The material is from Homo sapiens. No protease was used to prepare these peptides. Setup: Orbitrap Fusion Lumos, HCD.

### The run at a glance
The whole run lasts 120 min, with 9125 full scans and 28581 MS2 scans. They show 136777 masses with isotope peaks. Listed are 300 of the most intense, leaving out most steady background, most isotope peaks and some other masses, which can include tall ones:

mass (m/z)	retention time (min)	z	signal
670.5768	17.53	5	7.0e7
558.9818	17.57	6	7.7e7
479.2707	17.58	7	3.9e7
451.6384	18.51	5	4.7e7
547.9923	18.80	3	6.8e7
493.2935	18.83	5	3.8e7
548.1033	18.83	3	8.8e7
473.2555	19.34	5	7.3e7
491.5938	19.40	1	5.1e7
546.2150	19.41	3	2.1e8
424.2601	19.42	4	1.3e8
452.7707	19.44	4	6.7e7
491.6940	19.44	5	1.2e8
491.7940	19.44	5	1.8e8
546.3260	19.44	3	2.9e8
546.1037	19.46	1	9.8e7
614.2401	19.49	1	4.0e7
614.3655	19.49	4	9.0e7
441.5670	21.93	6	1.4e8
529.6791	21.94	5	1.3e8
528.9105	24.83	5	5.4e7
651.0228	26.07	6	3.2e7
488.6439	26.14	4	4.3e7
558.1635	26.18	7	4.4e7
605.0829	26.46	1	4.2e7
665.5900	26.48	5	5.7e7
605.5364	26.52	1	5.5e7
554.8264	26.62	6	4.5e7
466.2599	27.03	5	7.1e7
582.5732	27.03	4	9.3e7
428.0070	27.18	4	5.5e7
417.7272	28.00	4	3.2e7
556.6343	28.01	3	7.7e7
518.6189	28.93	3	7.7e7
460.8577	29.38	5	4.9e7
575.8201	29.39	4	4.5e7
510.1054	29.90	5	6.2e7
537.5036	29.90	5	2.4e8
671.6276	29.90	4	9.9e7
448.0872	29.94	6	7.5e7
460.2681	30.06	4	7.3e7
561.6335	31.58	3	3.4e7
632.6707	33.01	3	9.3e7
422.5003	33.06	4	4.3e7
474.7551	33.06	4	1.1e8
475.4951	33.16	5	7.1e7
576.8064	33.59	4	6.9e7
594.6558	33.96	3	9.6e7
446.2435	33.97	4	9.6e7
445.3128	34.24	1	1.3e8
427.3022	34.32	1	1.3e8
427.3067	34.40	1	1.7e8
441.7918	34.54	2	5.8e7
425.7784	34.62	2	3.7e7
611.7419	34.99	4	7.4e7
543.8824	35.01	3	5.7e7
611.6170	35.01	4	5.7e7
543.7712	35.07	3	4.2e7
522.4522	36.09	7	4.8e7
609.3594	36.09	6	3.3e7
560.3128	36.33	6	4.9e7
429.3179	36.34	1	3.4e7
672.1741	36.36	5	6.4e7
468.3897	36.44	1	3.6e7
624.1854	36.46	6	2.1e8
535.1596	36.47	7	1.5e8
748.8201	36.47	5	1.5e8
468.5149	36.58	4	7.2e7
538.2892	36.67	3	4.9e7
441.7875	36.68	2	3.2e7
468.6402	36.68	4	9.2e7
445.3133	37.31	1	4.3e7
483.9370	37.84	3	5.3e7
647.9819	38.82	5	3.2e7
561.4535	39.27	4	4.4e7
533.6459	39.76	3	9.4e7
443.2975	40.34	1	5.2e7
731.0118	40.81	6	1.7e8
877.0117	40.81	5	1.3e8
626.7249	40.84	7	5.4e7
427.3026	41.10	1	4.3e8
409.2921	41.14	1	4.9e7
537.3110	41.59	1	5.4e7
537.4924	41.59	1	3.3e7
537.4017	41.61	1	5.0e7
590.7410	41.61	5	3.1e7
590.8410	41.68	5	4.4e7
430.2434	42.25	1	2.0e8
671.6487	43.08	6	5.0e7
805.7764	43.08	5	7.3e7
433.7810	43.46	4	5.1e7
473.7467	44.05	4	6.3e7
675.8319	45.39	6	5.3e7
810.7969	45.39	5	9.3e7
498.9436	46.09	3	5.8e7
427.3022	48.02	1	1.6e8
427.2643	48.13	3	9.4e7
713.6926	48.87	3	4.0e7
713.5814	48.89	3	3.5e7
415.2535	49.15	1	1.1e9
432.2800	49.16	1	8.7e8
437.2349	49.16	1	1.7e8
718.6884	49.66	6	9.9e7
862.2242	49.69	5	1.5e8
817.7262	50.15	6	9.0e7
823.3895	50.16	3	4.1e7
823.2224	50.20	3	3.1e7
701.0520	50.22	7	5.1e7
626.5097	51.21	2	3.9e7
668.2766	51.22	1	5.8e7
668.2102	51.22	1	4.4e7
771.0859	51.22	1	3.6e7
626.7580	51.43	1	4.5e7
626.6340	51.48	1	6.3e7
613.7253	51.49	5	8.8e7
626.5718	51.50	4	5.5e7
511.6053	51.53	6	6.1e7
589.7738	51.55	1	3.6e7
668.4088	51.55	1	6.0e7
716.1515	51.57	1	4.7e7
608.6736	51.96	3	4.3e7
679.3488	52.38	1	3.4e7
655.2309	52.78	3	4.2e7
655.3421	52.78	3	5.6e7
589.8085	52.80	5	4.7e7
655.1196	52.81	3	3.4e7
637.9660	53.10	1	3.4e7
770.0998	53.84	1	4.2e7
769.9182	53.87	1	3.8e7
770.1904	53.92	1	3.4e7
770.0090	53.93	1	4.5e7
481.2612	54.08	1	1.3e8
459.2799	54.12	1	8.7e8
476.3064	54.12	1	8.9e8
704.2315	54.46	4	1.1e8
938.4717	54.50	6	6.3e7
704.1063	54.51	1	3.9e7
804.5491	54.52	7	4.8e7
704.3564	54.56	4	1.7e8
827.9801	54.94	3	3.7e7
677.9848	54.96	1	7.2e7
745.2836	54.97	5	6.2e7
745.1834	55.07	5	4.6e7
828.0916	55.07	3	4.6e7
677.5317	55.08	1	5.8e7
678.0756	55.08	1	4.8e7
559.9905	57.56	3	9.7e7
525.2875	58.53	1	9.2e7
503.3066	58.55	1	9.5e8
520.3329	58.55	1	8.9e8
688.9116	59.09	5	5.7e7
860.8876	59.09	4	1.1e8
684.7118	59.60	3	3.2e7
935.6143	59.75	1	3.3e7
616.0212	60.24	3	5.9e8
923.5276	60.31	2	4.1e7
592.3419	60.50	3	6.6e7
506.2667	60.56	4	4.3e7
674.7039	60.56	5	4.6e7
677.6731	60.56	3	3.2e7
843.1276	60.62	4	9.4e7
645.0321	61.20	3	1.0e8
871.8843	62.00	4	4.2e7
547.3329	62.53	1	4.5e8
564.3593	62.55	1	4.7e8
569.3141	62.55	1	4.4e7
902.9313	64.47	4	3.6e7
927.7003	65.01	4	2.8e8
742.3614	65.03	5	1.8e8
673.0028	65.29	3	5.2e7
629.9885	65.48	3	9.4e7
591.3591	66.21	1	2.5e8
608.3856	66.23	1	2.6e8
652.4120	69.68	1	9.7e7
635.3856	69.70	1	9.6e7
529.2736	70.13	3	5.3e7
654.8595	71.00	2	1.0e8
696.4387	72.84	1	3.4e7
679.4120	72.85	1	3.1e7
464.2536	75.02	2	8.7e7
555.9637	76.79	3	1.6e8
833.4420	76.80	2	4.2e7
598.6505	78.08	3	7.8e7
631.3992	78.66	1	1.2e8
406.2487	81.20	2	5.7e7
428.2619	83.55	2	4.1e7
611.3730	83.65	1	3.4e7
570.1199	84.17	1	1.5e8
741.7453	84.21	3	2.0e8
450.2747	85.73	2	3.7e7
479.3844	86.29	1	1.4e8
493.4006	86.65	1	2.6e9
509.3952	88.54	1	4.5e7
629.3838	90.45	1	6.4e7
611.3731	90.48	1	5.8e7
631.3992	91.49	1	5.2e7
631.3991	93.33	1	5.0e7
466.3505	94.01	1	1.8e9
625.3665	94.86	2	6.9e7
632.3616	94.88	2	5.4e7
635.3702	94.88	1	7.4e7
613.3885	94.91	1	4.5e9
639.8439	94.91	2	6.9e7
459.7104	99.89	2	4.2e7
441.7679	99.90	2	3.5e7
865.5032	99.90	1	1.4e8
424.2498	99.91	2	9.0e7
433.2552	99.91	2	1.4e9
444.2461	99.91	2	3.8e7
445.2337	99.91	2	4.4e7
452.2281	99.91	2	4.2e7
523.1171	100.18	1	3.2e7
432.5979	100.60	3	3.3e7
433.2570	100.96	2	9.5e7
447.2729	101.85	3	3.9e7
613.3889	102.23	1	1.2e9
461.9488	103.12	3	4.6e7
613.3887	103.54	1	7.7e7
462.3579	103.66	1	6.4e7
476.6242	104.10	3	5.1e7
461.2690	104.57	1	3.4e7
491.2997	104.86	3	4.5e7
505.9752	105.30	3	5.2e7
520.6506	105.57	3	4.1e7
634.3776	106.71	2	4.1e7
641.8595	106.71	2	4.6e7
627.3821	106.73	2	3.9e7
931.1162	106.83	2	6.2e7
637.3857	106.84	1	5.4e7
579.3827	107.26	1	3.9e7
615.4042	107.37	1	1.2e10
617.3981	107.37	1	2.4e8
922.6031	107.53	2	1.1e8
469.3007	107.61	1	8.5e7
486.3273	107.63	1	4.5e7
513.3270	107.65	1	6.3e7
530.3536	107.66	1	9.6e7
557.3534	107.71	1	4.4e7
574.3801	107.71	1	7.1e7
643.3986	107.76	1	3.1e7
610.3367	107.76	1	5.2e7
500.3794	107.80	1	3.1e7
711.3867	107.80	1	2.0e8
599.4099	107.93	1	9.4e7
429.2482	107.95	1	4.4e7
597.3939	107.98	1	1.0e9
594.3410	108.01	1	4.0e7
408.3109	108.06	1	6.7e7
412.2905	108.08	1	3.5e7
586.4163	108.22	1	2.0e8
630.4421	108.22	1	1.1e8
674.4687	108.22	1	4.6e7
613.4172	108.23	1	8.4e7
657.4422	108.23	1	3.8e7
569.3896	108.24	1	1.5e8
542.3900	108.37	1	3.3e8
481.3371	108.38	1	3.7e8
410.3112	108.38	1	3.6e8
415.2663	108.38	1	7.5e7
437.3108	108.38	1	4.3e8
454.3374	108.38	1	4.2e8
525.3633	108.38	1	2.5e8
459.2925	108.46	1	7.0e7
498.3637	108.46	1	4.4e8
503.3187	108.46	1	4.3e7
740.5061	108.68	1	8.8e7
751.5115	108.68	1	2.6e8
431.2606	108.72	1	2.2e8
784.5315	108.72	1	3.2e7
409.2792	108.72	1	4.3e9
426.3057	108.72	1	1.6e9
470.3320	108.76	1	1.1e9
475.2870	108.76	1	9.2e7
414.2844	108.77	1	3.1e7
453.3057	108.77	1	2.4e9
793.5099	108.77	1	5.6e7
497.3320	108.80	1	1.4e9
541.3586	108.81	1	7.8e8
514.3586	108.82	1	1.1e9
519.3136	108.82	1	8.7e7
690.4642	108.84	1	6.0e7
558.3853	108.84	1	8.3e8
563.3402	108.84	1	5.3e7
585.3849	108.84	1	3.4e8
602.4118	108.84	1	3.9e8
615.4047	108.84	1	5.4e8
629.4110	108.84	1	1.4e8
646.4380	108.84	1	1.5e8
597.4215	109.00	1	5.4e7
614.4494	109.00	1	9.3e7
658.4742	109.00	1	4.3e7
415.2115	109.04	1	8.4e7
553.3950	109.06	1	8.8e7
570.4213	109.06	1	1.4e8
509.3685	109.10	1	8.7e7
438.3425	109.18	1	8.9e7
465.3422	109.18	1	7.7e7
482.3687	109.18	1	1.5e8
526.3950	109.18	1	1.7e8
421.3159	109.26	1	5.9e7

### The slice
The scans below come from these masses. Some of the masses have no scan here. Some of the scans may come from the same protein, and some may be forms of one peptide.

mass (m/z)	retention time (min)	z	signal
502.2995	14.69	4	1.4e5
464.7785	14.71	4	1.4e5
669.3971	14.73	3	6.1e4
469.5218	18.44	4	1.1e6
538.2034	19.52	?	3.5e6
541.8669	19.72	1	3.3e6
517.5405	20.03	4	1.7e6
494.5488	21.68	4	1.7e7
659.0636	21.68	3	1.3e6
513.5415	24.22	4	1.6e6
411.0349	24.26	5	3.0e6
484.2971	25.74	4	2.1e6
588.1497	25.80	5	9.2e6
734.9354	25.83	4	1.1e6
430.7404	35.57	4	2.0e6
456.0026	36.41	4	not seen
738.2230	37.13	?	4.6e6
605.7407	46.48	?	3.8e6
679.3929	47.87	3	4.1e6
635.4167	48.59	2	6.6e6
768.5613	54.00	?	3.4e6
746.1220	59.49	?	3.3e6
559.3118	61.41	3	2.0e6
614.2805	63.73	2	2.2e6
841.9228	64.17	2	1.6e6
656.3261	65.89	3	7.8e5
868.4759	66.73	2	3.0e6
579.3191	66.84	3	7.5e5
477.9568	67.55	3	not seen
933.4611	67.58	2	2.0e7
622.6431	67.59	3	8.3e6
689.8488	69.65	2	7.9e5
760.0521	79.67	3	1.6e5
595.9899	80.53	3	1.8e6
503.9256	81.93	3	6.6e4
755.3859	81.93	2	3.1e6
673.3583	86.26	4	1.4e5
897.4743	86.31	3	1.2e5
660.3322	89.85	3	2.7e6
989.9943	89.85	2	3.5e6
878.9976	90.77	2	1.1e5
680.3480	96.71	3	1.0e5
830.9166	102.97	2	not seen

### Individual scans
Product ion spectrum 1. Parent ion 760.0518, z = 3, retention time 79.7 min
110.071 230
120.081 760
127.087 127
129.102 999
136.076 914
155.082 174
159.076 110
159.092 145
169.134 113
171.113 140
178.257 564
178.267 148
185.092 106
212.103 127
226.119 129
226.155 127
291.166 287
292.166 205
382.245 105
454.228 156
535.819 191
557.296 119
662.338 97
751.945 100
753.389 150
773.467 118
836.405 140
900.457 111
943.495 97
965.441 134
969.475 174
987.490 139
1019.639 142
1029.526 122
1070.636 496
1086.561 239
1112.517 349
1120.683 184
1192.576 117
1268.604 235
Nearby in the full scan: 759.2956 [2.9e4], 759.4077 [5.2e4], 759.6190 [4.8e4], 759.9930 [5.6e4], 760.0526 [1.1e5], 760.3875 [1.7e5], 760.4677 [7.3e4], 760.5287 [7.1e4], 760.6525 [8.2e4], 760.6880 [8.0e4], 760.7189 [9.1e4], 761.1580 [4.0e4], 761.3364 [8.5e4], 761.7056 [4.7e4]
Likeliest peptide: KNGPVEGAFSVYSDFLLYKSG 0.90
From: Cathepsin B (CTSB, P07858)
Ions assigned: y3 at 291.166, y4 at 454.228, y9 at 1029.526, b8 at 753.389, b9 at 900.457, b10 at 987.490, b11 at 1086.561, b2-NH3 at 226.119, b10-H2O at 969.475, immonium F at 120.081, immonium Y at 136.076

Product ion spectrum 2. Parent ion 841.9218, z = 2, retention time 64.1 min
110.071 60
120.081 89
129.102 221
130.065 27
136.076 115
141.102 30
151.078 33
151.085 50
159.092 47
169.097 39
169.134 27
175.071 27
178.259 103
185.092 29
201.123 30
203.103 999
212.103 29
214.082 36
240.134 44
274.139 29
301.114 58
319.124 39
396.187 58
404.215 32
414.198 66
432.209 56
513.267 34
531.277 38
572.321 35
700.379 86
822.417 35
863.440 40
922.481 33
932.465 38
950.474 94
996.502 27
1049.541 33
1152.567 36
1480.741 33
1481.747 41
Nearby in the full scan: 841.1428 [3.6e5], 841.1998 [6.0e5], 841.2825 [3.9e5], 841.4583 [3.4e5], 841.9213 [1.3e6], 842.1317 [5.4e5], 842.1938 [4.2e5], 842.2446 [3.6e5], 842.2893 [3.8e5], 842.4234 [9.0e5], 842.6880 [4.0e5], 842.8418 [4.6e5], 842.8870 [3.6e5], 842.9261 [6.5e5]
Likeliest peptide: SSGSLVSYKSWGIGAPS 0.90
From: Lithostathine-1-alpha (REG1A, P05451)
Ions assigned: y2 at 203.103, y3 at 274.139, y11 at 1152.567, b2 at 175.071, b4 at 319.124, b5 at 432.209, b6 at 531.277, b10 at 996.502, b15 at 1480.741, y2-H2O at 185.092, b3-H2O at 214.082, b4-H2O at 301.114, b5-H2O at 414.198, b6-H2O at 513.267, a5 at 404.215, int AP-CO at 141.102, int AP at 169.097, int SL at 201.123, immonium Y at 136.076, immonium W at 159.092, b15 isotope at 1481.747

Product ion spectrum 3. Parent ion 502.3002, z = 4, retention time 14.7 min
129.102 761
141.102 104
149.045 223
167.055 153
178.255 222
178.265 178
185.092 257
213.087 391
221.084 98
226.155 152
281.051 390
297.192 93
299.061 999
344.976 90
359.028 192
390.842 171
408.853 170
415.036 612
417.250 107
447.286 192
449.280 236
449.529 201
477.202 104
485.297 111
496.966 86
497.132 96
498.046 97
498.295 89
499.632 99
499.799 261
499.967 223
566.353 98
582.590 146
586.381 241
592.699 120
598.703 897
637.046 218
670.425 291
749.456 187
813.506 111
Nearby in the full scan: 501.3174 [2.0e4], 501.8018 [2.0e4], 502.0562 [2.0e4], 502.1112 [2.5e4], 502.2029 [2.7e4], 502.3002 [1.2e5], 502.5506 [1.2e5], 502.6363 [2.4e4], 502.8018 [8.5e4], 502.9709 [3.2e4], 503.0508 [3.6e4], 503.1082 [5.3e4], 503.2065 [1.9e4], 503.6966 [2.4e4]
Likeliest peptide: PDPAKSAPAPKKGSKKAVTK 0.90
From: Histone H2B type 1-H (H2BC9, Q93079) (or a close relative)
Ions assigned: y11^2 at 586.381, y13^2 at 670.425, y13^3 at 447.286, y15^2 at 749.456, y16^2 at 813.506, y17^3 at 566.353, y18^3 at 598.703, y18^4 at 449.280, y19^3 at 637.046, b2 at 213.087, y1-H2O at 129.102, a2 at 185.092, parent-NH3^4 at 498.046, int PAK at 297.192, y18^4 isotope at 449.529, parent-NH3^4 isotope at 498.295

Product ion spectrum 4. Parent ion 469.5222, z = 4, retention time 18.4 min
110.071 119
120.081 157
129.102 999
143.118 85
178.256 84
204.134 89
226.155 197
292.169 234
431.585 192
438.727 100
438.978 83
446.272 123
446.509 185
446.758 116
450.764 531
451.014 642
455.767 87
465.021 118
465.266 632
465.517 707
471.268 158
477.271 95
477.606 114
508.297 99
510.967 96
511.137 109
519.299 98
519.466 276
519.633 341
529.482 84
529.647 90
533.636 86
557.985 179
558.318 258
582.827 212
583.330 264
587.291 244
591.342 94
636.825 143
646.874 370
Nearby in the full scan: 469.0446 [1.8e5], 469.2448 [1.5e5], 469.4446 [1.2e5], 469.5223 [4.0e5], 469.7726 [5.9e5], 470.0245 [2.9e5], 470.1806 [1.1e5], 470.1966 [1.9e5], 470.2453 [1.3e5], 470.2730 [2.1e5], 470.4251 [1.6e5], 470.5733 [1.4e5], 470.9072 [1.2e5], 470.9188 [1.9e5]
Likeliest peptide: FLRNMRFAKKHNKKG 0.90
From: Large ribosomal subunit protein eL29 (RPL29, P47914)
Ions assigned: y2 at 204.134, y4 at 446.272, y5 at 583.330, y5^2 at 292.169, b9^2 at 582.827, b10^2 at 646.874, b10^3 at 431.585, b11^3 at 477.271, b13^3 at 557.985, parent-H2O^4 at 465.021, parent-NH3^4 at 465.266, int KKHN at 508.297, immonium H at 110.071, immonium F at 120.081, parent-NH3^4 isotope at 465.517, b11^3 isotope at 477.606, b13^3 isotope at 558.318

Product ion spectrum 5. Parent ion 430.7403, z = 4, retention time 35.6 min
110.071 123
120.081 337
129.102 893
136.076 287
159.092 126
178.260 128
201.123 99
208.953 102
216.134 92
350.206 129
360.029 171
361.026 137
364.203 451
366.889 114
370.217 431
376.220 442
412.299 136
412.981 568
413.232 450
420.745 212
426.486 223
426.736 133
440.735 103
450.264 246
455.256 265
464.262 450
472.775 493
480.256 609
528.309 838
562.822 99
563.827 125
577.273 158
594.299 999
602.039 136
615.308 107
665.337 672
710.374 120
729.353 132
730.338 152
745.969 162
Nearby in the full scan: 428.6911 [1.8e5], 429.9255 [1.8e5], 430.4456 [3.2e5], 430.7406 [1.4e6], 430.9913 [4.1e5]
Likeliest peptide: RRVWELSKANSRFA 0.90
From: Antithrombin-III (SERPINC1, P01008)
Ions assigned: y4 at 480.256, y5 at 594.299, y6 at 665.337, y8^2 at 440.735, b5^2 at 364.203, b6^2 at 420.745, b7^2 at 464.262, b8^2 at 528.309, b9^2 at 563.827, b9^3 at 376.220, y5-NH3 at 577.273, b5-NH3 at 710.374, b7-H2O^2 at 455.256, parent-NH3^4 at 426.486, int LS at 201.123, int SK at 216.134, immonium F at 120.081, immonium W at 159.092, parent-NH3^4 isotope at 426.736

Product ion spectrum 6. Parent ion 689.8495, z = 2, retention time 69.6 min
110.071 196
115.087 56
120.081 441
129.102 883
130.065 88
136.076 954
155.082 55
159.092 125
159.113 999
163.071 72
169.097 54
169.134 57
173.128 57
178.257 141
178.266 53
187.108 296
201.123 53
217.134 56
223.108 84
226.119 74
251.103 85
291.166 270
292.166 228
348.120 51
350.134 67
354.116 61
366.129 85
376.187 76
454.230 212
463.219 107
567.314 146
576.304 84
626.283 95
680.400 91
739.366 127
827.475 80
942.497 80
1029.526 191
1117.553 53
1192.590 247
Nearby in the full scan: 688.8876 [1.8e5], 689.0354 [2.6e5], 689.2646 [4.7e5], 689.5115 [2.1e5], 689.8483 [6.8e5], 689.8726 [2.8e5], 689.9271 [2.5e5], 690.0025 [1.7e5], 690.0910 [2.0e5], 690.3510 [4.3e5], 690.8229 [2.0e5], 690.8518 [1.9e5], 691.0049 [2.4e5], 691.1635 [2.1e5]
Against scan 1, the neutral mass is about 899.45 Da lighter. Shared peaks include scan 1's y3, y4 and y9. Moved by the same mass: scan 1's b11 to 187.108 (b2 here).
Likeliest peptide: SVYSDFLLYKSG 0.99
From: Cathepsin B (CTSB, P07858)
Ions assigned: y2 at 163.071, y3 at 291.166, y4 at 454.230, y5 at 567.314, y6 at 680.400, y7 at 827.475, y8 at 942.497, y9 at 1029.526, y10 at 1192.590, b2 at 187.108, b2-H2O at 169.097, a2 at 159.113, int YS-CO at 223.108, int YS at 251.103, int YK at 292.166, int YSD-H2O at 348.120, int SDF at 350.134, int YSD at 366.129, int DFL at 376.187, int SDFL at 463.219, immonium F at 120.081, immonium Y at 136.076

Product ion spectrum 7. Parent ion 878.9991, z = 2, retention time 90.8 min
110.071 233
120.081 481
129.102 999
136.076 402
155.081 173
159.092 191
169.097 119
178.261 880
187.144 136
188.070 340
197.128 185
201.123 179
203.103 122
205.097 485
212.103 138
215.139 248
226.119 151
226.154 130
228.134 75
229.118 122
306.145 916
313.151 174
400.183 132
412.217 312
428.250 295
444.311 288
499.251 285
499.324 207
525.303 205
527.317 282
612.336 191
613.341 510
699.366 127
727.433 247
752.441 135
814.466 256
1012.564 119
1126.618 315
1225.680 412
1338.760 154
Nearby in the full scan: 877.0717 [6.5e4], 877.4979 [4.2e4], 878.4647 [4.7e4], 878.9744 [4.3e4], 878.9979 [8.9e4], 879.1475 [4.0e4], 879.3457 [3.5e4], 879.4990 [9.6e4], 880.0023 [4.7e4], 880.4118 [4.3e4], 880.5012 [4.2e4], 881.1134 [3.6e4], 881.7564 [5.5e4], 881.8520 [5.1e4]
Likeliest peptide: DIKAVSISPTNVILTW 0.99
From: Receptor-type tyrosine-protein phosphatase eta (PTPRJ, Q12913)
Ions assigned: y1 at 205.097, y2 at 306.145, b2 at 229.118, b4 at 428.250, b5 at 527.317, b7 at 727.433, b8 at 814.466, b10 at 1012.564, b11 at 1126.618, b12 at 1225.680, b12^2 at 613.341, b13 at 1338.760, a2 at 201.123, a5 at 499.324, int PTN at 313.151, int SPTN at 400.183, int PTNV at 412.217, int PTNVI at 525.303, immonium W at 159.092

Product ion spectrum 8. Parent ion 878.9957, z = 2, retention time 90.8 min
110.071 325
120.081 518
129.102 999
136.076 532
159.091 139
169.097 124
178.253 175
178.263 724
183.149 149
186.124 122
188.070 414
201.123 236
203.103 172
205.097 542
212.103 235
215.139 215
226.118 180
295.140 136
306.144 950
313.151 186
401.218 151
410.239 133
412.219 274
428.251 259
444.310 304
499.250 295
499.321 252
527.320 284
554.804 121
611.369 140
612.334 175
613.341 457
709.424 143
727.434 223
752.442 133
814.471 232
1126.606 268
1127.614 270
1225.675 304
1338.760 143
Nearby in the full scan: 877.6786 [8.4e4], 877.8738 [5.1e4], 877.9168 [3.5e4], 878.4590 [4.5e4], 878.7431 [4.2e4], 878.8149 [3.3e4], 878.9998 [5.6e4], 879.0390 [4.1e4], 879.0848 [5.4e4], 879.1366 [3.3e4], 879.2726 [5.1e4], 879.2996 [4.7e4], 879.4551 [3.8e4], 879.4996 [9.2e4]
Same precursor as scan 7 and at about the same time. Shared peaks include scan 7's b7, b8, b11, b12, b12^2, b13, y1 and y2.
Likeliest peptide: DIKAVSISPTNVILTW 0.99
From: Receptor-type tyrosine-protein phosphatase eta (PTPRJ, Q12913)
Ions assigned: y1 at 205.097, y2 at 306.144, b4 at 428.251, b5 at 527.320, b7 at 727.434, b8 at 814.471, b11 at 1126.606, b12 at 1225.675, b12^2 at 613.341, b13 at 1338.760, y3-H2O at 401.218, b4-H2O at 410.239, b7-H2O at 709.424, b11-H2O^2 at 554.804, a2 at 201.123, a5 at 499.321, int PTN-H2O at 295.140, int PTN at 313.151, int PTNV at 412.219, immonium W at 159.091, b11 isotope at 1127.614

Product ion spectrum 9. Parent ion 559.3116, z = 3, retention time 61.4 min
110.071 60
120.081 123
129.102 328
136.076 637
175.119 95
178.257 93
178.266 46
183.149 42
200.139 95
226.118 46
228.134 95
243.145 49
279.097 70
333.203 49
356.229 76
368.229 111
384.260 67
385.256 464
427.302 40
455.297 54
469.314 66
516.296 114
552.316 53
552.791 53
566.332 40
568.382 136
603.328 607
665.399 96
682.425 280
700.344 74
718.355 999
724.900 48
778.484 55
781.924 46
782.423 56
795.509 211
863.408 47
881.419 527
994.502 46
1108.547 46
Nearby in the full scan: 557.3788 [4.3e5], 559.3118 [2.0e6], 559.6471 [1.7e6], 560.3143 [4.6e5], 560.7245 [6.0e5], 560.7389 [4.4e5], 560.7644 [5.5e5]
Likeliest peptide: INKLVNIYDSMPLR 0.99
From: Exostosin-like 2 (EXTL2, Q9UBQ6)
Ions assigned: y1 at 175.119, y3 at 385.256, y4 at 516.296, y5 at 603.328, y6 at 718.355, y7 at 881.419, y8 at 994.502, y9 at 1108.547, y12^2 at 724.900, y13^2 at 781.924, b2 at 228.134, b3 at 356.229, b4 at 469.314, b5 at 568.382, b6 at 682.425, b7 at 795.509, y3-NH3 at 368.229, y6-H2O at 700.344, y7-H2O at 863.408, b6-NH3 at 665.399, b6-NH3^2 at 333.203, b7-NH3 at 778.484, a2 at 200.139, int NK at 243.145, int YD at 279.097, int NKLV at 455.297, immonium Y at 136.076, y13^2 isotope at 782.423

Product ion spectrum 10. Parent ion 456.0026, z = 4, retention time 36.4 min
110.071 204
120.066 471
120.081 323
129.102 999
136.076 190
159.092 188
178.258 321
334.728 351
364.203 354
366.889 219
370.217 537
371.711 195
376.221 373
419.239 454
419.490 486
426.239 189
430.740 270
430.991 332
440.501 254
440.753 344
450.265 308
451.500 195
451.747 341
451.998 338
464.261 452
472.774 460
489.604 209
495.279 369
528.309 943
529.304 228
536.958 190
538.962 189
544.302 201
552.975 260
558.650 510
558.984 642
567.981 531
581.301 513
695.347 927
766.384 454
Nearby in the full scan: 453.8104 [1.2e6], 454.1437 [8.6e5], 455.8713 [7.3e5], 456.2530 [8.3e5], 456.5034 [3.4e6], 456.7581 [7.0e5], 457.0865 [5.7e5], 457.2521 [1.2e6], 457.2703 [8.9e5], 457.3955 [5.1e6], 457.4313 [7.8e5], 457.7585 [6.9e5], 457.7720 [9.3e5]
Against scan 5, this peptide measures about 101.05 Da heavier. Recurring here: that scan's b5^2, b7^2, b8^2 and b9^3. Shifted by that mass: scan 5's y4 to 581.301 (y5 here), y5 to 695.347 (y6 here), y6 to 766.384 (y7 here).
Likeliest peptide: RRVWELSKANSRFAT 0.99
From: Antithrombin-III (SERPINC1, P01008)
Ions assigned: y1 at 120.066, y5 at 581.301, y6 at 695.347, y7 at 766.384, b5^2 at 364.203, b7^2 at 464.261, b8^2 at 528.309, b9^3 at 376.221, b12^3 at 495.279, b13^3 at 544.302, b14^3 at 567.981, parent-H2O^4 at 451.500, parent-NH3^4 at 451.747, immonium F at 120.081, immonium W at 159.092, parent-NH3^4 isotope at 451.998

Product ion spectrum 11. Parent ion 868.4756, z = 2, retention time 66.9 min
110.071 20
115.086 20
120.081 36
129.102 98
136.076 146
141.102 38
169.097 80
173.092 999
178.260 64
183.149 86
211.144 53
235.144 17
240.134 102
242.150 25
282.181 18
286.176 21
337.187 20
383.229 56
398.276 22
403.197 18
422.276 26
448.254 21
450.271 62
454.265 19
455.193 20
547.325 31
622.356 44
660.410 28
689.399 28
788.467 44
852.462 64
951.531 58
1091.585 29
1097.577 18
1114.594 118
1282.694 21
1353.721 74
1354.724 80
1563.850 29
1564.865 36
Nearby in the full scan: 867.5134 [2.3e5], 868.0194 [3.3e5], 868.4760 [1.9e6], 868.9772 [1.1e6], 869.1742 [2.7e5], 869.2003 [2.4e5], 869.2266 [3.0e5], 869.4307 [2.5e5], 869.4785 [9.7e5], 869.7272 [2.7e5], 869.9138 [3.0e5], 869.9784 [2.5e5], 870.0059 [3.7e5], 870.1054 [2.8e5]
Likeliest peptide: YVKGVIQYYPAAPLPG 0.99
From: Galactokinase (GALK1, P51570)
Ions assigned: y2 at 173.092, y3 at 286.176, y4 at 383.229, y5 at 454.265, y7 at 622.356, b4 at 448.254, b5 at 547.325, b6 at 660.410, b7 at 788.467, b8 at 951.531, b9 at 1114.594, b11 at 1282.694, b12 at 1353.721, b14 at 1563.850, b9-NH3 at 1097.577, a2 at 235.144, int PA-CO at 141.102, int PA at 169.097, int PL-CO at 183.149, int PL at 211.144, int PAA at 240.134, int IQ at 242.150, int APL at 282.181, int PAAP at 337.187, int KGVI at 398.276, int YPAA at 403.197, int PAAPL at 450.271, int QYY at 455.193, immonium Y at 136.076, b12 isotope at 1354.724, b14 isotope at 1564.865

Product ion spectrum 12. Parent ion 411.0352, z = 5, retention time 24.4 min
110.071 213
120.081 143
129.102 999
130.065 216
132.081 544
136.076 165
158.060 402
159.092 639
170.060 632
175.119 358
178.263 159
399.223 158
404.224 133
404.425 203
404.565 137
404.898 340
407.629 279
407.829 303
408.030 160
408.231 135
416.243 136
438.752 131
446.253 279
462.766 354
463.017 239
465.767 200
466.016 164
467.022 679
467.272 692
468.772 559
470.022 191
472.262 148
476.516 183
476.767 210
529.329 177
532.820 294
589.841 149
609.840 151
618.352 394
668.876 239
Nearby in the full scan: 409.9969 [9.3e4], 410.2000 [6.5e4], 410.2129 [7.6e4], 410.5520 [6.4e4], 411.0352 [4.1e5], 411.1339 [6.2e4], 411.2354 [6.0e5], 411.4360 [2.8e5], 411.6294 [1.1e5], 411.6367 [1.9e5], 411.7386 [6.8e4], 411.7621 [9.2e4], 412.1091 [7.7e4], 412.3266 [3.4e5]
Likeliest peptide: WIRMKTGNKIRYNSKR 0.90
From: Large ribosomal subunit protein eL39 (RPL39, P62891) (or a close relative)
Ions assigned: y1 at 175.119, y7^2 at 468.772, y8^2 at 532.820, y9^2 at 589.841, y10^2 at 618.352, y11^2 at 668.876, y11^3 at 446.253, y10-NH3^2 at 609.840, parent-NH3^5 at 407.629, int RMK at 416.243, int IRMK at 529.329, immonium Y at 136.076, immonium W at 159.092, parent-NH3^5 isotope at 407.829, parent-NH3^5 2nd isotope at 408.030, parent-NH3^5 3rd isotope at 408.231

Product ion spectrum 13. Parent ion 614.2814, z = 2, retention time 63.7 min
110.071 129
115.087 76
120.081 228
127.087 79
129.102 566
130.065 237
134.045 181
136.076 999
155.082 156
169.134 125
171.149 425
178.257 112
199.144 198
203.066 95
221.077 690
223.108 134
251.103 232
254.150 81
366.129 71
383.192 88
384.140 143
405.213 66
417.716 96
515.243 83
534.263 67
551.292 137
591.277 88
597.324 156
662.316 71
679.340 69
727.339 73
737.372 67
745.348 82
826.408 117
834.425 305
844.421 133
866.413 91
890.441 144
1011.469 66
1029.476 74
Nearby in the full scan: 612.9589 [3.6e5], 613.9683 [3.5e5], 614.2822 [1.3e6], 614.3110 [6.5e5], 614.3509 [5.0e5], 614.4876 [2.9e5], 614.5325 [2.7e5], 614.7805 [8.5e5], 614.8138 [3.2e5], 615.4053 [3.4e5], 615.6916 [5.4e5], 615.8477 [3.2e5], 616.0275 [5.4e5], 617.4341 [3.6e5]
Likeliest peptide: GPVEGAFSVYSD 0.99
From: Cathepsin B (CTSB, P07858)
Ions assigned: y1 at 134.045, y2 at 221.077, y3 at 384.140, b2 at 155.082, b3 at 254.150, b4 at 383.192, b8 at 745.348, b9 at 844.421, y2-H2O at 203.066, y3-H2O at 366.129, b8-H2O at 727.339, b9-H2O at 826.408, a2 at 127.087, int YS-CO at 223.108, int YS at 251.103, int AFSV at 405.213, immonium F at 120.081, immonium Y at 136.076

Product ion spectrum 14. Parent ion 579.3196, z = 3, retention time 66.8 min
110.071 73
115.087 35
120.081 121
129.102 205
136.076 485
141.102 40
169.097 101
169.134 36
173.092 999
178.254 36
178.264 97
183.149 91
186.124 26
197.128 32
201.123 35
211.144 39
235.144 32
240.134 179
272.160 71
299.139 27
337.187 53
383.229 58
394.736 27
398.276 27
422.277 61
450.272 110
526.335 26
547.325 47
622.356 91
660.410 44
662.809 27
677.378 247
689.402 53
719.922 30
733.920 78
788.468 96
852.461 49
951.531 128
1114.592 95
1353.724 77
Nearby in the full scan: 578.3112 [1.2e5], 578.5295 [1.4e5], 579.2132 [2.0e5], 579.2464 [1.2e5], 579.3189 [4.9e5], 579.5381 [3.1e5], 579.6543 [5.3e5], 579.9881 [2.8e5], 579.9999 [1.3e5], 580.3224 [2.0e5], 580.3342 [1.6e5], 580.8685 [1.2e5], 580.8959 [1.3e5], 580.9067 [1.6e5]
Same neutral mass as scan 11, in a different charge state and at about the same time. Recurring here: that scan's b6, b7, b8, b9, b12, y2, y4 and y7.
Likeliest peptide: YVKGVIQYYPAAPLPG 0.90
From: Galactokinase (GALK1, P51570)
Ions assigned: y2 at 173.092, y4 at 383.229, y7 at 622.356, b5 at 547.325, b6 at 660.410, b7 at 788.468, b7^2 at 394.736, b8 at 951.531, b9 at 1114.592, b12 at 1353.724, a2 at 235.144, int PA-CO at 141.102, int PA at 169.097, int PL-CO at 183.149, int KG at 186.124, int PL at 211.144, int PAA at 240.134, int PAAP at 337.187, int KGVI at 398.276, int PAAPL at 450.272, immonium Y at 136.076

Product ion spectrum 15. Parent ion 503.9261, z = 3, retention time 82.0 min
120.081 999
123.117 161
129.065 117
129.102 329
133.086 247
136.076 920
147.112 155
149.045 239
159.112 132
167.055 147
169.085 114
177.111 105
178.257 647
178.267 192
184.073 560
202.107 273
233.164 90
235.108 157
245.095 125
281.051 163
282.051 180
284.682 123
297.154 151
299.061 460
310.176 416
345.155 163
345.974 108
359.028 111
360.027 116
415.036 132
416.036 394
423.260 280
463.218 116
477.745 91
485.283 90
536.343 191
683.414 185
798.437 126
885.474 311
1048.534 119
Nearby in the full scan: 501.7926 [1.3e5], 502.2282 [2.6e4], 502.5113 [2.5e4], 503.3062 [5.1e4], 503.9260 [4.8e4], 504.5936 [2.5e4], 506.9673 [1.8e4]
Likeliest peptide: GAFSVYSDFLLYK 0.99
From: Cathepsin B (CTSB, P07858)
Ions assigned: y1 at 147.112, y2 at 310.176, y3 at 423.260, y4 at 536.343, y5 at 683.414, y6 at 798.437, y7 at 885.474, y8 at 1048.534, b2 at 129.065, y1-H2O at 129.102, b4-H2O at 345.155, int FS at 235.108, int SDFL at 463.218, immonium F at 120.081, immonium Y at 136.076

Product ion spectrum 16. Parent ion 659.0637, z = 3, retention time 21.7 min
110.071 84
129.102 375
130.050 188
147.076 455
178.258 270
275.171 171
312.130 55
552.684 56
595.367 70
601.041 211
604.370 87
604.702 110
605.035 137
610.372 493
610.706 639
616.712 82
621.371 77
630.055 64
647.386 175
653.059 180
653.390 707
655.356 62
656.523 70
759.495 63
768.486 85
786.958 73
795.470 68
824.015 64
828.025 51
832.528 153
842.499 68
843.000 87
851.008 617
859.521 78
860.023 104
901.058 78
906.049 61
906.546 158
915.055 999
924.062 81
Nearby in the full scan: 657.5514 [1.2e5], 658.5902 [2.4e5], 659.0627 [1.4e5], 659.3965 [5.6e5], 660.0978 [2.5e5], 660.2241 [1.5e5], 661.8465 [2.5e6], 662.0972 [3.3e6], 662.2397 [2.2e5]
Likeliest peptide: SSHKTFRIKRFLAKKQ 0.90
From: Large ribosomal subunit protein eL39 (RPL39, P62891)
Ions assigned: y1 at 147.076, y2 at 275.171, y12^2 at 768.486, y13^2 at 832.528, y14^2 at 901.058, y14^3 at 601.041, y15^3 at 630.055, b3 at 312.130, b10^2 at 621.371, b13^2 at 786.958, b14^2 at 851.008, b15^2 at 915.055, y1-NH3 at 130.050, y13-NH3^2 at 824.015, b14-NH3^2 at 842.499, b15-H2O^2 at 906.049, b15-NH3^2 at 906.546, parent-H2O^3 at 653.059, parent-NH3^3 at 653.390, immonium H at 110.071, b14-NH3^2 isotope at 843.000

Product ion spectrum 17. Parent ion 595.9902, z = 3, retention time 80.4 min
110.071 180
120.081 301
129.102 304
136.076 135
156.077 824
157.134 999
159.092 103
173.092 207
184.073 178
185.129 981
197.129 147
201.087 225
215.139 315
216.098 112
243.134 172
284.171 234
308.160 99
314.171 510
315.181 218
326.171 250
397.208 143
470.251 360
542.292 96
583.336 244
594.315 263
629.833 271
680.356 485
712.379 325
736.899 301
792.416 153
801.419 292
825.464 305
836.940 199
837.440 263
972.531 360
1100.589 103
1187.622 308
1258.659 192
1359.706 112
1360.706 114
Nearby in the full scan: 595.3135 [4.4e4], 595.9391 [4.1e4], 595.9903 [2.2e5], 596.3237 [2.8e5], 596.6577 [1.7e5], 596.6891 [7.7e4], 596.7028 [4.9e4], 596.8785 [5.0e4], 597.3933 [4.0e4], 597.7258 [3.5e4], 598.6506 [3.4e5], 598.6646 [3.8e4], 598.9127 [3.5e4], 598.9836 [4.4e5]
Likeliest peptide: LAELTASQFLEIWKH 0.99
From: Calretinin (CALB2, P22676)
Ions assigned: y1 at 156.077, y2 at 284.171, y3 at 470.251, y4 at 583.336, y5 at 712.379, y6 at 825.464, y7 at 972.531, y8 at 1100.589, y9 at 1187.622, y9^2 at 594.315, y10 at 1258.659, y10^2 at 629.833, y11 at 1359.706, y11^2 at 680.356, y12^2 at 736.899, y13^2 at 801.419, y14^2 at 836.940, b2 at 185.129, b3 at 314.171, y13-H2O^2 at 792.416, a2 at 157.134, int TA at 173.092, int LT-H2O at 197.129, int AE at 201.087, int LT at 215.139, int SQ at 216.098, int EL at 243.134, int WK at 315.181, immonium H at 110.071, immonium F at 120.081, immonium W at 159.092, y14^2 isotope at 837.440, y11 isotope at 1360.706

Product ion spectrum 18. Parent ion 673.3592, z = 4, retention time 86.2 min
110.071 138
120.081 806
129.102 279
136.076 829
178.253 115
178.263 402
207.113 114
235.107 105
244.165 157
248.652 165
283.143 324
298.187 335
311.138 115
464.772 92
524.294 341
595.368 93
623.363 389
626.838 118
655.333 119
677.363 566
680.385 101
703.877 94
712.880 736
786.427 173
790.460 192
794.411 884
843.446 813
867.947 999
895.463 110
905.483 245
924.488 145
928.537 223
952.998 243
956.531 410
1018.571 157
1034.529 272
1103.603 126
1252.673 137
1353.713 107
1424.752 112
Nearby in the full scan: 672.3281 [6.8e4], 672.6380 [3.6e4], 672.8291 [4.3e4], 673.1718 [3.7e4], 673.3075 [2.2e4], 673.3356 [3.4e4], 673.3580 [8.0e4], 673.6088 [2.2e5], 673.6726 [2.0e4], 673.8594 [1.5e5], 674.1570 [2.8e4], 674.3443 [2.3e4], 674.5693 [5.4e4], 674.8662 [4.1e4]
Likeliest peptide: GPRNVVYGIFYATSFLDLYRNPK 0.99
From: Sortilin-related receptor (SORL1, Q92673)
Ions assigned: y2 at 244.165, y6 at 790.460, y7 at 905.483, y8 at 1018.571, y10 at 1252.673, y10^2 at 626.838, y11 at 1353.713, y12 at 1424.752, y12^2 at 712.880, y13^2 at 794.411, y14^2 at 867.947, y15^2 at 924.488, y16^2 at 952.998, y17^2 at 1034.529, b5 at 524.294, b6 at 623.363, b7 at 786.427, b8 at 843.446, b9 at 956.531, b10 at 1103.603, y1-H2O at 129.102, y12-H2O^2 at 703.877, a6 at 595.368, a9 at 928.537, int YA-CO at 207.113, int YA at 235.107, int FY-CO at 283.143, int FY at 311.138, immonium F at 120.081, immonium Y at 136.076

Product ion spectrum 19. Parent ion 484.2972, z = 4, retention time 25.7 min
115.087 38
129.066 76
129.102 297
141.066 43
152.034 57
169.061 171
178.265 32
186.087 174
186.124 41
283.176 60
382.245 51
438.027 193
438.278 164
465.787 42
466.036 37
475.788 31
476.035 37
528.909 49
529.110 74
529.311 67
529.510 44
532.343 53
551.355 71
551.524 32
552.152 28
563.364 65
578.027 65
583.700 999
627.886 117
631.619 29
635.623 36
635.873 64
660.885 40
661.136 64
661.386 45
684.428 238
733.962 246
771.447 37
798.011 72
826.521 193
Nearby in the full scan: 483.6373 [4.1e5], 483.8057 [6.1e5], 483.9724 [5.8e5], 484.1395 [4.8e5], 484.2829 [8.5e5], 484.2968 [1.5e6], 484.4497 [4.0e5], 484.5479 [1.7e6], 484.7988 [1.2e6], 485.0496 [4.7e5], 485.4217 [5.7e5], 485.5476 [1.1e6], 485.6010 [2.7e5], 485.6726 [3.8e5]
Likeliest peptide: GQPGKVIEVKAKRRTGPL 0.90
From: Ester hydrolase C11orf54 (C11orf54, Q9H0W9)
Ions assigned: y10^2 at 563.364, y11^2 at 627.886, y12^2 at 684.428, y13^2 at 733.962, y14^2 at 798.011, y14^3 at 532.343, y15^2 at 826.521, y15^3 at 551.355, y16^3 at 583.700, y16^4 at 438.027, b2 at 186.087, b2-NH3 at 169.061, int GK at 186.124, int PGK at 283.176, int PGKV at 382.245, y16^4 isotope at 438.278

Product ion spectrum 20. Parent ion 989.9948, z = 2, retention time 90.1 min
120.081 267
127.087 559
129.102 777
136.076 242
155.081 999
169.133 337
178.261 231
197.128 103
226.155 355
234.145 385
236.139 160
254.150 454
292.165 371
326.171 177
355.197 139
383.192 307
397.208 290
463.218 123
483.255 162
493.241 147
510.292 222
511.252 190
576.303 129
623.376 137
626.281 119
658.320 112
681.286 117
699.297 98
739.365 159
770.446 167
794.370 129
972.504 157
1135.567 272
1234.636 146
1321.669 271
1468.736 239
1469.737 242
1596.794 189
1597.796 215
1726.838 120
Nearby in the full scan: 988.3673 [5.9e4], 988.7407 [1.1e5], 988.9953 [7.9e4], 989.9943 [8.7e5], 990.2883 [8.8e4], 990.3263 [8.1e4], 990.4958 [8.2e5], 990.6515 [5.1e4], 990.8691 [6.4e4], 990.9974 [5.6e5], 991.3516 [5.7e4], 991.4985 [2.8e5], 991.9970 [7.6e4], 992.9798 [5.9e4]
Relative to scan 13, the neutral mass is about 751.43 Da heavier. The peaks in common include scan 13's b2, b3 and b4. Moved by the same mass: that scan's y2 to 972.504 (y8 here), y3 to 1135.567 (y9 here).
Likeliest peptide: GPVEGAFSVYSDFLLYKS 0.99
From: Cathepsin B (CTSB, P07858)
Ions assigned: y2 at 234.145, y3 at 397.208, y4 at 510.292, y5 at 623.376, y6 at 770.446, y8 at 972.504, y9 at 1135.567, y10 at 1234.636, y11 at 1321.669, y12 at 1468.736, y14 at 1596.794, b2 at 155.081, b3 at 254.150, b4 at 383.192, b6 at 511.252, b7 at 658.320, b3-H2O at 236.139, b6-H2O at 493.241, a2 at 127.087, a3 at 226.155, a4 at 355.197, a6 at 483.255, int PV-CO at 169.133, int PV at 197.128, int YK at 292.165, int PVE at 326.171, int SDFL at 463.218, immonium F at 120.081, immonium Y at 136.076, y12 isotope at 1469.737, y14 isotope at 1597.796

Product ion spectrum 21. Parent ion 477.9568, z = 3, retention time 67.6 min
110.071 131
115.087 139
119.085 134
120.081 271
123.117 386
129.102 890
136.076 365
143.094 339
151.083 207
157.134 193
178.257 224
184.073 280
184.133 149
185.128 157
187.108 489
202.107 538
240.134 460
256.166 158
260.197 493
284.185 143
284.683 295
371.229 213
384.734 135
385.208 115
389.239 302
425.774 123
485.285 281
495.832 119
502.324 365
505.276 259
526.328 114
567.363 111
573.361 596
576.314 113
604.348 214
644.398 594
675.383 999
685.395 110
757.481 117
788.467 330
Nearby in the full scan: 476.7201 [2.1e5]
Likeliest peptide: VAKAYAALAALEKL 0.99
From: Interleukin enhancer-binding factor 3 (ILF3, Q12906)
Ions assigned: y2 at 260.197, y3 at 389.239, y4 at 502.324, y5 at 573.361, y6 at 644.398, y7 at 757.481, b6 at 604.348, b7 at 675.383, b8 at 788.467, y3-H2O at 371.229, int AAL at 256.166, int AALE at 385.208, immonium Y at 136.076

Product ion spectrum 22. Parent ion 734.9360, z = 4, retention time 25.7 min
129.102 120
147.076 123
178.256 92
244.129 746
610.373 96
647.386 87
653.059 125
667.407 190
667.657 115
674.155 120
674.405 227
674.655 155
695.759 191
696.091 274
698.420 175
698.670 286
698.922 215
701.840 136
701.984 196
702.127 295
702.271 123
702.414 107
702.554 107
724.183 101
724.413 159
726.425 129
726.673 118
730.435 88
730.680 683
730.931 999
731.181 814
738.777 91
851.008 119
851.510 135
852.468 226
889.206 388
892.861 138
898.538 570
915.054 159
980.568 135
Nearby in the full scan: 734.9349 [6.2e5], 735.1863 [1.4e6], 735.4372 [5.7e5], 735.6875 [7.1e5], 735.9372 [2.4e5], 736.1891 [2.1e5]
Against scan 16, the neutral mass is about 961.55 Da heavier. Shared peaks include that scan's b14^2, b15^2 and y1.
Likeliest peptide: SSHKTFRIKRFLAKKQKQNRPIPQ 0.90
From: Large ribosomal subunit protein eL39 (RPL39, P62891)
Ions assigned: y1 at 147.076, y2 at 244.129, y5 at 610.373, y6 at 724.413, y7 at 852.468, y8 at 980.568, b14^2 at 851.008, b15^2 at 915.054, b16^3 at 653.059, b17^3 at 695.759, b22^3 at 898.538, parent-H2O^4 at 730.435, parent-NH3^4 at 730.680, b17^3 isotope at 696.091, parent-NH3^4 isotope at 730.931, parent-NH3^4 2nd isotope at 731.181, b14^2 isotope at 851.510

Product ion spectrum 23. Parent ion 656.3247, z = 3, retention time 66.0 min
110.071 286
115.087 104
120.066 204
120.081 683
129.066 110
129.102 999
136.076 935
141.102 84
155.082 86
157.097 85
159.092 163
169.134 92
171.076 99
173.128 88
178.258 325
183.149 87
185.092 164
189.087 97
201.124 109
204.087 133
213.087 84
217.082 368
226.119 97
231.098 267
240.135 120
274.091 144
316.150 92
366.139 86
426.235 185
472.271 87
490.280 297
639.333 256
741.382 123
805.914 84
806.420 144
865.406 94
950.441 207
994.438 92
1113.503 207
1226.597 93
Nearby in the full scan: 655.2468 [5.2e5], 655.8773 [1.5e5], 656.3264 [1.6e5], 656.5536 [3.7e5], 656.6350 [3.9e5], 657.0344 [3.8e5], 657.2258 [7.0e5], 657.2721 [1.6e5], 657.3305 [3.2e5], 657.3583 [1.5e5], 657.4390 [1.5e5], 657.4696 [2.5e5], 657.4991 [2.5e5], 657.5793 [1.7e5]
Likeliest peptide: TDVPSIQIYSSRELEET 0.90
From: CLIP-associating protein 2 (CLASP2, O75122)
Ions assigned: y1 at 120.066, y8 at 950.441, y9 at 1113.503, y10 at 1226.597, b2 at 217.082, b3 at 316.150, b7 at 741.382, y2-H2O at 231.098, a2 at 189.087, int PSIQ at 426.235, immonium Y at 136.076

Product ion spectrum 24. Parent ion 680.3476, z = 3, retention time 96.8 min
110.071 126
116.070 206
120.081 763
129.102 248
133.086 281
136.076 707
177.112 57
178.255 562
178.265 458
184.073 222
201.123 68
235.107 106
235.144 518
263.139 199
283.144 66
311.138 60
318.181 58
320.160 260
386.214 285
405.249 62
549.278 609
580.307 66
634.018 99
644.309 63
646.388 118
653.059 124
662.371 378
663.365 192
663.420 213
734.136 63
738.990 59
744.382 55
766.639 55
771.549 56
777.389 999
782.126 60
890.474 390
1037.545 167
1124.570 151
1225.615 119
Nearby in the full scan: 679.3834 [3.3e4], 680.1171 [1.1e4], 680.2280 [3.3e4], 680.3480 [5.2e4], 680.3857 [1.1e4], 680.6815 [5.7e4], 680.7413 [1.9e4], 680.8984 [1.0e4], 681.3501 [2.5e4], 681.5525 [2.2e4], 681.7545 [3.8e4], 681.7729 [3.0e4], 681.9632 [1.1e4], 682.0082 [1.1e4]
Likeliest peptide: VYGIFYATSFLDLYRNP 0.99
From: Sortilin-related receptor (SORL1, Q92673)
Ions assigned: y1 at 116.070, y3 at 386.214, y4 at 549.278, y5 at 662.371, y6 at 777.389, y7 at 890.474, y8 at 1037.545, y9 at 1124.570, y10 at 1225.615, b2 at 263.139, b3 at 320.160, b5 at 580.307, a2 at 235.144, int YA at 235.107, int FY-CO at 283.144, int FY at 311.138, int GIF at 318.181, immonium F at 120.081, immonium Y at 136.076

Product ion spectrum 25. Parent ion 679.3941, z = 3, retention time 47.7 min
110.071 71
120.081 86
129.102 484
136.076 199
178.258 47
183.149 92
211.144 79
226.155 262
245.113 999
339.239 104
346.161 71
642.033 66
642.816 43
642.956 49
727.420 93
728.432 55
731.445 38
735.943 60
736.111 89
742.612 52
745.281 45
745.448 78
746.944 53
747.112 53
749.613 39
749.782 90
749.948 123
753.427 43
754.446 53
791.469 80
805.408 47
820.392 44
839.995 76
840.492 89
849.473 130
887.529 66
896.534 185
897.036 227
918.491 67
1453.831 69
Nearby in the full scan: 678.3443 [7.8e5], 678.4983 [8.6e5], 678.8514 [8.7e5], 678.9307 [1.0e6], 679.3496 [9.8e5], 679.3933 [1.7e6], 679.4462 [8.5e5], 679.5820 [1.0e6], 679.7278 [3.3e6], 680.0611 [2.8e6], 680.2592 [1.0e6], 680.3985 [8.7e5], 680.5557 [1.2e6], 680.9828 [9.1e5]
Likeliest peptide: LPKPEKSLAKVEKELTPE 0.60
From: Antithrombin-III (SERPINC1, P01008), if the peptide is right
Ions assigned: y2 at 245.113, y3 at 346.161, y15^2 at 849.473, b2 at 211.144, b3 at 339.239, b16^2 at 896.534, y13-H2O at 1453.831, y13-H2O^2 at 727.420, b16-H2O^2 at 887.529, a2 at 183.149, int PK at 226.155, b16^2 isotope at 897.036

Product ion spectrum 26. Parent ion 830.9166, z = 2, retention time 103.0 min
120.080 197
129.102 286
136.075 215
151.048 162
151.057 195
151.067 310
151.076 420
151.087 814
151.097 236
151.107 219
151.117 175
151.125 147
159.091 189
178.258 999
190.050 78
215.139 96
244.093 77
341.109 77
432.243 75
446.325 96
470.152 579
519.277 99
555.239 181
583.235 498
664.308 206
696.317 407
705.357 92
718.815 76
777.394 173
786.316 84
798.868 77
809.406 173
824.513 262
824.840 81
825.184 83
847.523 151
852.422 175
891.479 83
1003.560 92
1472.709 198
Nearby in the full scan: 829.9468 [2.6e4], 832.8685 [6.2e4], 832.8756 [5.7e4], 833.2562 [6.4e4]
Likeliest peptide: [Gln->pyro-Glu]-QDNEILIFWSKDIG 0.99
From: C-reactive protein (CRP, P02741)
Ions assigned: y4 at 432.243, y5 at 519.277, y6 at 705.357, y7 at 852.422, b3 at 341.109, b4 at 470.152, b5 at 583.235, b6 at 696.317, b7 at 809.406, b12 at 1472.709, a5 at 555.239, immonium F at 120.080, immonium W at 159.091

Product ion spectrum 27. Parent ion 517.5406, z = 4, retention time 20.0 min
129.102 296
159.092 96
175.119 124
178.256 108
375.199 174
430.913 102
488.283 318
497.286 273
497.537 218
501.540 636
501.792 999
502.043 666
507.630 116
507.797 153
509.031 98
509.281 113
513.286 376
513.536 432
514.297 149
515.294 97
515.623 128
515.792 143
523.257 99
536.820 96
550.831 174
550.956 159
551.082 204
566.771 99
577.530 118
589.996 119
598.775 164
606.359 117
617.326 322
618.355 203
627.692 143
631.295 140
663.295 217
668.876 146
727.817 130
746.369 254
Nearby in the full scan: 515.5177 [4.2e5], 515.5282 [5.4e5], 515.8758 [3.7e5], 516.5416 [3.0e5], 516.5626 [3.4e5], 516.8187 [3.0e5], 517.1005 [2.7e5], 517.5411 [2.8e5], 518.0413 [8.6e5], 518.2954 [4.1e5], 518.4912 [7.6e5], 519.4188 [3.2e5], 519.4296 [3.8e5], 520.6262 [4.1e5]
Against scan 12, this peptide measures about 15.99 Da heavier. Recurring here: scan 12's y1, y10^2 and y11^2.
Likeliest peptide: WIRM[Oxidation]KTGNKIRYNSKR 0.90
From: Large ribosomal subunit protein eL39 (RPL39, P62891) (or a close relative)
Ions assigned: y1 at 175.119, y10^2 at 618.355, y11^2 at 668.876, y14^3 at 589.996, y15^3 at 627.692, parent-CH4SO^4 at 501.540, parent-NH3^4 at 513.286, immonium W at 159.092, parent-CH4SO^4 isotope at 501.792, parent-CH4SO^4 2nd isotope at 502.043, parent-NH3^4 isotope at 513.536

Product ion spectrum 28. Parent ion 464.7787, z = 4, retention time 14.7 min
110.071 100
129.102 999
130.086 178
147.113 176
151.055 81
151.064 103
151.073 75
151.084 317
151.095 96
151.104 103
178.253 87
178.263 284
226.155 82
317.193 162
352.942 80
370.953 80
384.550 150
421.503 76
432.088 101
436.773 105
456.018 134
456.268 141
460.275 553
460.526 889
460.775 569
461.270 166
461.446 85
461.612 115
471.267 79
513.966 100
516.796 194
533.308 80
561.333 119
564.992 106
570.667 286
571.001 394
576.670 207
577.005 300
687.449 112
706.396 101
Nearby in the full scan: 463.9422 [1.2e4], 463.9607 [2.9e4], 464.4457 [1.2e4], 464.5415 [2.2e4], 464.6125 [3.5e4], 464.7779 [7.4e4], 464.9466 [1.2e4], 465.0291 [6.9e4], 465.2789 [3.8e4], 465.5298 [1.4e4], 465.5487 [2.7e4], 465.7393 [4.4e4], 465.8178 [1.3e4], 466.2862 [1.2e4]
Likeliest peptide: RNMRFAKKHNKKGLK 0.90
From: Large ribosomal subunit protein eL29 (RPL29, P47914)
Ions assigned: y1 at 147.113, y6 at 687.449, b8^2 at 516.796, b11^2 at 706.396, b11^3 at 471.267, b12^3 at 513.966, b14^3 at 570.667, y1-H2O at 129.102, y1-NH3 at 130.086, parent-H2O^4 at 460.275, parent-NH3^4 at 460.526, immonium H at 110.071, parent-NH3^4 isotope at 460.775, b14^3 isotope at 571.001

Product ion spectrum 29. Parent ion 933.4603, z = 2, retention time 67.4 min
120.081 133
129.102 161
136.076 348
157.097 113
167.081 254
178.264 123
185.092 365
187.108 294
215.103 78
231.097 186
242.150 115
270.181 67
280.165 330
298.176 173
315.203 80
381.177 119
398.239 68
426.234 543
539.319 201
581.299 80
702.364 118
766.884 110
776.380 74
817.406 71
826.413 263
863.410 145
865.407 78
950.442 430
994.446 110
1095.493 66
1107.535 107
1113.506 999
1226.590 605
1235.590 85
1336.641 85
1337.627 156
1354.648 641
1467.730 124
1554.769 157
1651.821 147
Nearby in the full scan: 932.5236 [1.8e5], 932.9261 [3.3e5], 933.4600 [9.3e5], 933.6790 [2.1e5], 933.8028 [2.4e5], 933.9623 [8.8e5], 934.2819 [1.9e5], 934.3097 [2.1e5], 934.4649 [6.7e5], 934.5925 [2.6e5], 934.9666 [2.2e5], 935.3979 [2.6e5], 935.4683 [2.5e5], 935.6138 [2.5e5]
Relative to scan 23, this peptide measures about 101.05 Da lighter. Recurring here: that scan's y8, y9 and y10. Shifted by that mass: scan 23's b3 to 215.103 (b2 here).
Likeliest peptide: DVPSIQIYSSRELEET 0.99
From: CLIP-associating protein 2 (CLASP2, O75122)
Ions assigned: y6 at 776.380, y7 at 863.410, y8 at 950.442, y9 at 1113.506, y10 at 1226.590, y11 at 1354.648, y12 at 1467.730, y13 at 1554.769, y14 at 1651.821, y14^2 at 826.413, b2 at 215.103, y2-H2O at 231.097, y9-H2O at 1095.493, y11-H2O at 1336.641, y11-NH3 at 1337.627, y14-H2O^2 at 817.406, b4-H2O at 381.177, a2 at 187.108, int PS-CO at 157.097, int PS-H2O at 167.081, int PS at 185.092, int IQ at 242.150, int PSI-H2O at 280.165, int PSI at 298.176, int PSIQ at 426.234, int PSIQI at 539.319, immonium Y at 136.076

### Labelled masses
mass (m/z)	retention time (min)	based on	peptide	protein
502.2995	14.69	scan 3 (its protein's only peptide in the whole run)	PDPAKSAPAPKKGSKKAVTK	H2BC9 (or a close relative) (rests on one peptide)
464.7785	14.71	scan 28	RNMRFAKKHNKKGLK	RPL29
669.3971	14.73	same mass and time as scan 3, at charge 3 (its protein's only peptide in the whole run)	PDPAKSAPAPKKGSKKAVTK	H2BC9 (or a close relative) (rests on one peptide)
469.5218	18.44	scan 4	FLRNMRFAKKHNKKG	RPL29
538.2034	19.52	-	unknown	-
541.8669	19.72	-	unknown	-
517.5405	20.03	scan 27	WIRM[Oxidation]KTGNKIRYNSKR	RPL39 (or a close relative)
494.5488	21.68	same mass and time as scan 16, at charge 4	SSHKTFRIKRFLAKKQ	RPL39
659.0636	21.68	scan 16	SSHKTFRIKRFLAKKQ	RPL39
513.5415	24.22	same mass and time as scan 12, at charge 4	WIRMKTGNKIRYNSKR	RPL39 (or a close relative)
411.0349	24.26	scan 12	WIRMKTGNKIRYNSKR	RPL39 (or a close relative)
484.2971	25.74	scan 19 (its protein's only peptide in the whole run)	GQPGKVIEVKAKRRTGPL	C11orf54 (rests on one peptide)
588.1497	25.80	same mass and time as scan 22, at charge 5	SSHKTFRIKRFLAKKQKQNRPIPQ	RPL39
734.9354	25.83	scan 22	SSHKTFRIKRFLAKKQKQNRPIPQ	RPL39
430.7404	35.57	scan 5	RRVWELSKANSRFA	SERPINC1
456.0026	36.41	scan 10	RRVWELSKANSRFAT	SERPINC1
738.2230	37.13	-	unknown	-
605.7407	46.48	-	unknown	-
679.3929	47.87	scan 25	LPKPEKSLAKVEKELTPE (uncertain)	SERPINC1, if the peptide is right
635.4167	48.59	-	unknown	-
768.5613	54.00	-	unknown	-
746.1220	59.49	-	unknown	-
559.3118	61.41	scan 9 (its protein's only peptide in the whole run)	INKLVNIYDSMPLR	EXTL2 (rests on one peptide)
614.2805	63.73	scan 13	GPVEGAFSVYSD	CTSB
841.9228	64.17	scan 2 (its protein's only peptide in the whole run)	SSGSLVSYKSWGIGAPS	REG1A (rests on one peptide)
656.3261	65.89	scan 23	TDVPSIQIYSSRELEET	CLASP2
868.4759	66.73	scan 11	YVKGVIQYYPAAPLPG	GALK1
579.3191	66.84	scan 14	YVKGVIQYYPAAPLPG	GALK1
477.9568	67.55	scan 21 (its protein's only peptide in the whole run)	VAKAYAALAALEKL	ILF3 (rests on one peptide)
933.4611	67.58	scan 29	DVPSIQIYSSRELEET	CLASP2
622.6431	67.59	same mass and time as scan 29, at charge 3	DVPSIQIYSSRELEET	CLASP2
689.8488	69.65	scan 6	SVYSDFLLYKSG	CTSB
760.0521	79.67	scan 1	KNGPVEGAFSVYSDFLLYKSG	CTSB
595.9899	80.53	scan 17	LAELTASQFLEIWKH	CALB2
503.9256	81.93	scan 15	GAFSVYSDFLLYK	CTSB
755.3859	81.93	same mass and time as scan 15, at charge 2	GAFSVYSDFLLYK	CTSB
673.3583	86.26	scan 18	GPRNVVYGIFYATSFLDLYRNPK	SORL1
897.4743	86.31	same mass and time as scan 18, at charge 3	GPRNVVYGIFYATSFLDLYRNPK	SORL1
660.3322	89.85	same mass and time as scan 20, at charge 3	GPVEGAFSVYSDFLLYKS	CTSB
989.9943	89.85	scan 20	GPVEGAFSVYSDFLLYKS	CTSB
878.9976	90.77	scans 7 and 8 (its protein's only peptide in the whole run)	DIKAVSISPTNVILTW	PTPRJ (rests on one peptide)
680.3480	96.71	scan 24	VYGIFYATSFLDLYRNP	SORL1
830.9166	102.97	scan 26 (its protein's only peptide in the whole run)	[Gln->pyro-Glu]-QDNEILIFWSKDIG	CRP (rests on one peptide)

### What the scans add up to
- Scans 1, 6, 13, 15 and 20: 5 peptides of Cathepsin B (CTSB, P07858). These scans cover residues 245-265 of its 339 residues.
- Scans 4 and 28: 2 peptides of Large ribosomal subunit protein eL29 (RPL29, P47914). These scans cover residues 39-55 of its 159 residues.
- Scans 5 and 10: 2 peptides of Antithrombin-III (SERPINC1, P01008). These scans cover residues 78-92 of its 464 residues. Scan 25 may belong here too.
- Scans 12, 16, 22 and 27: 3 peptides of Large ribosomal subunit protein eL39 (RPL39, P62891). These scans cover residues 2-41 of its 51 residues. 1 of the peptides could also come from a close relative.
- Scans 18 and 24: 2 peptides of Sortilin-related receptor (SORL1, Q92673). These scans cover residues 1864-1886 of its 2214 residues.
- Scans 23 and 29: 2 peptides of CLIP-associating protein 2 (CLASP2, O75122). These scans cover residues 75-91 of its 1294 residues.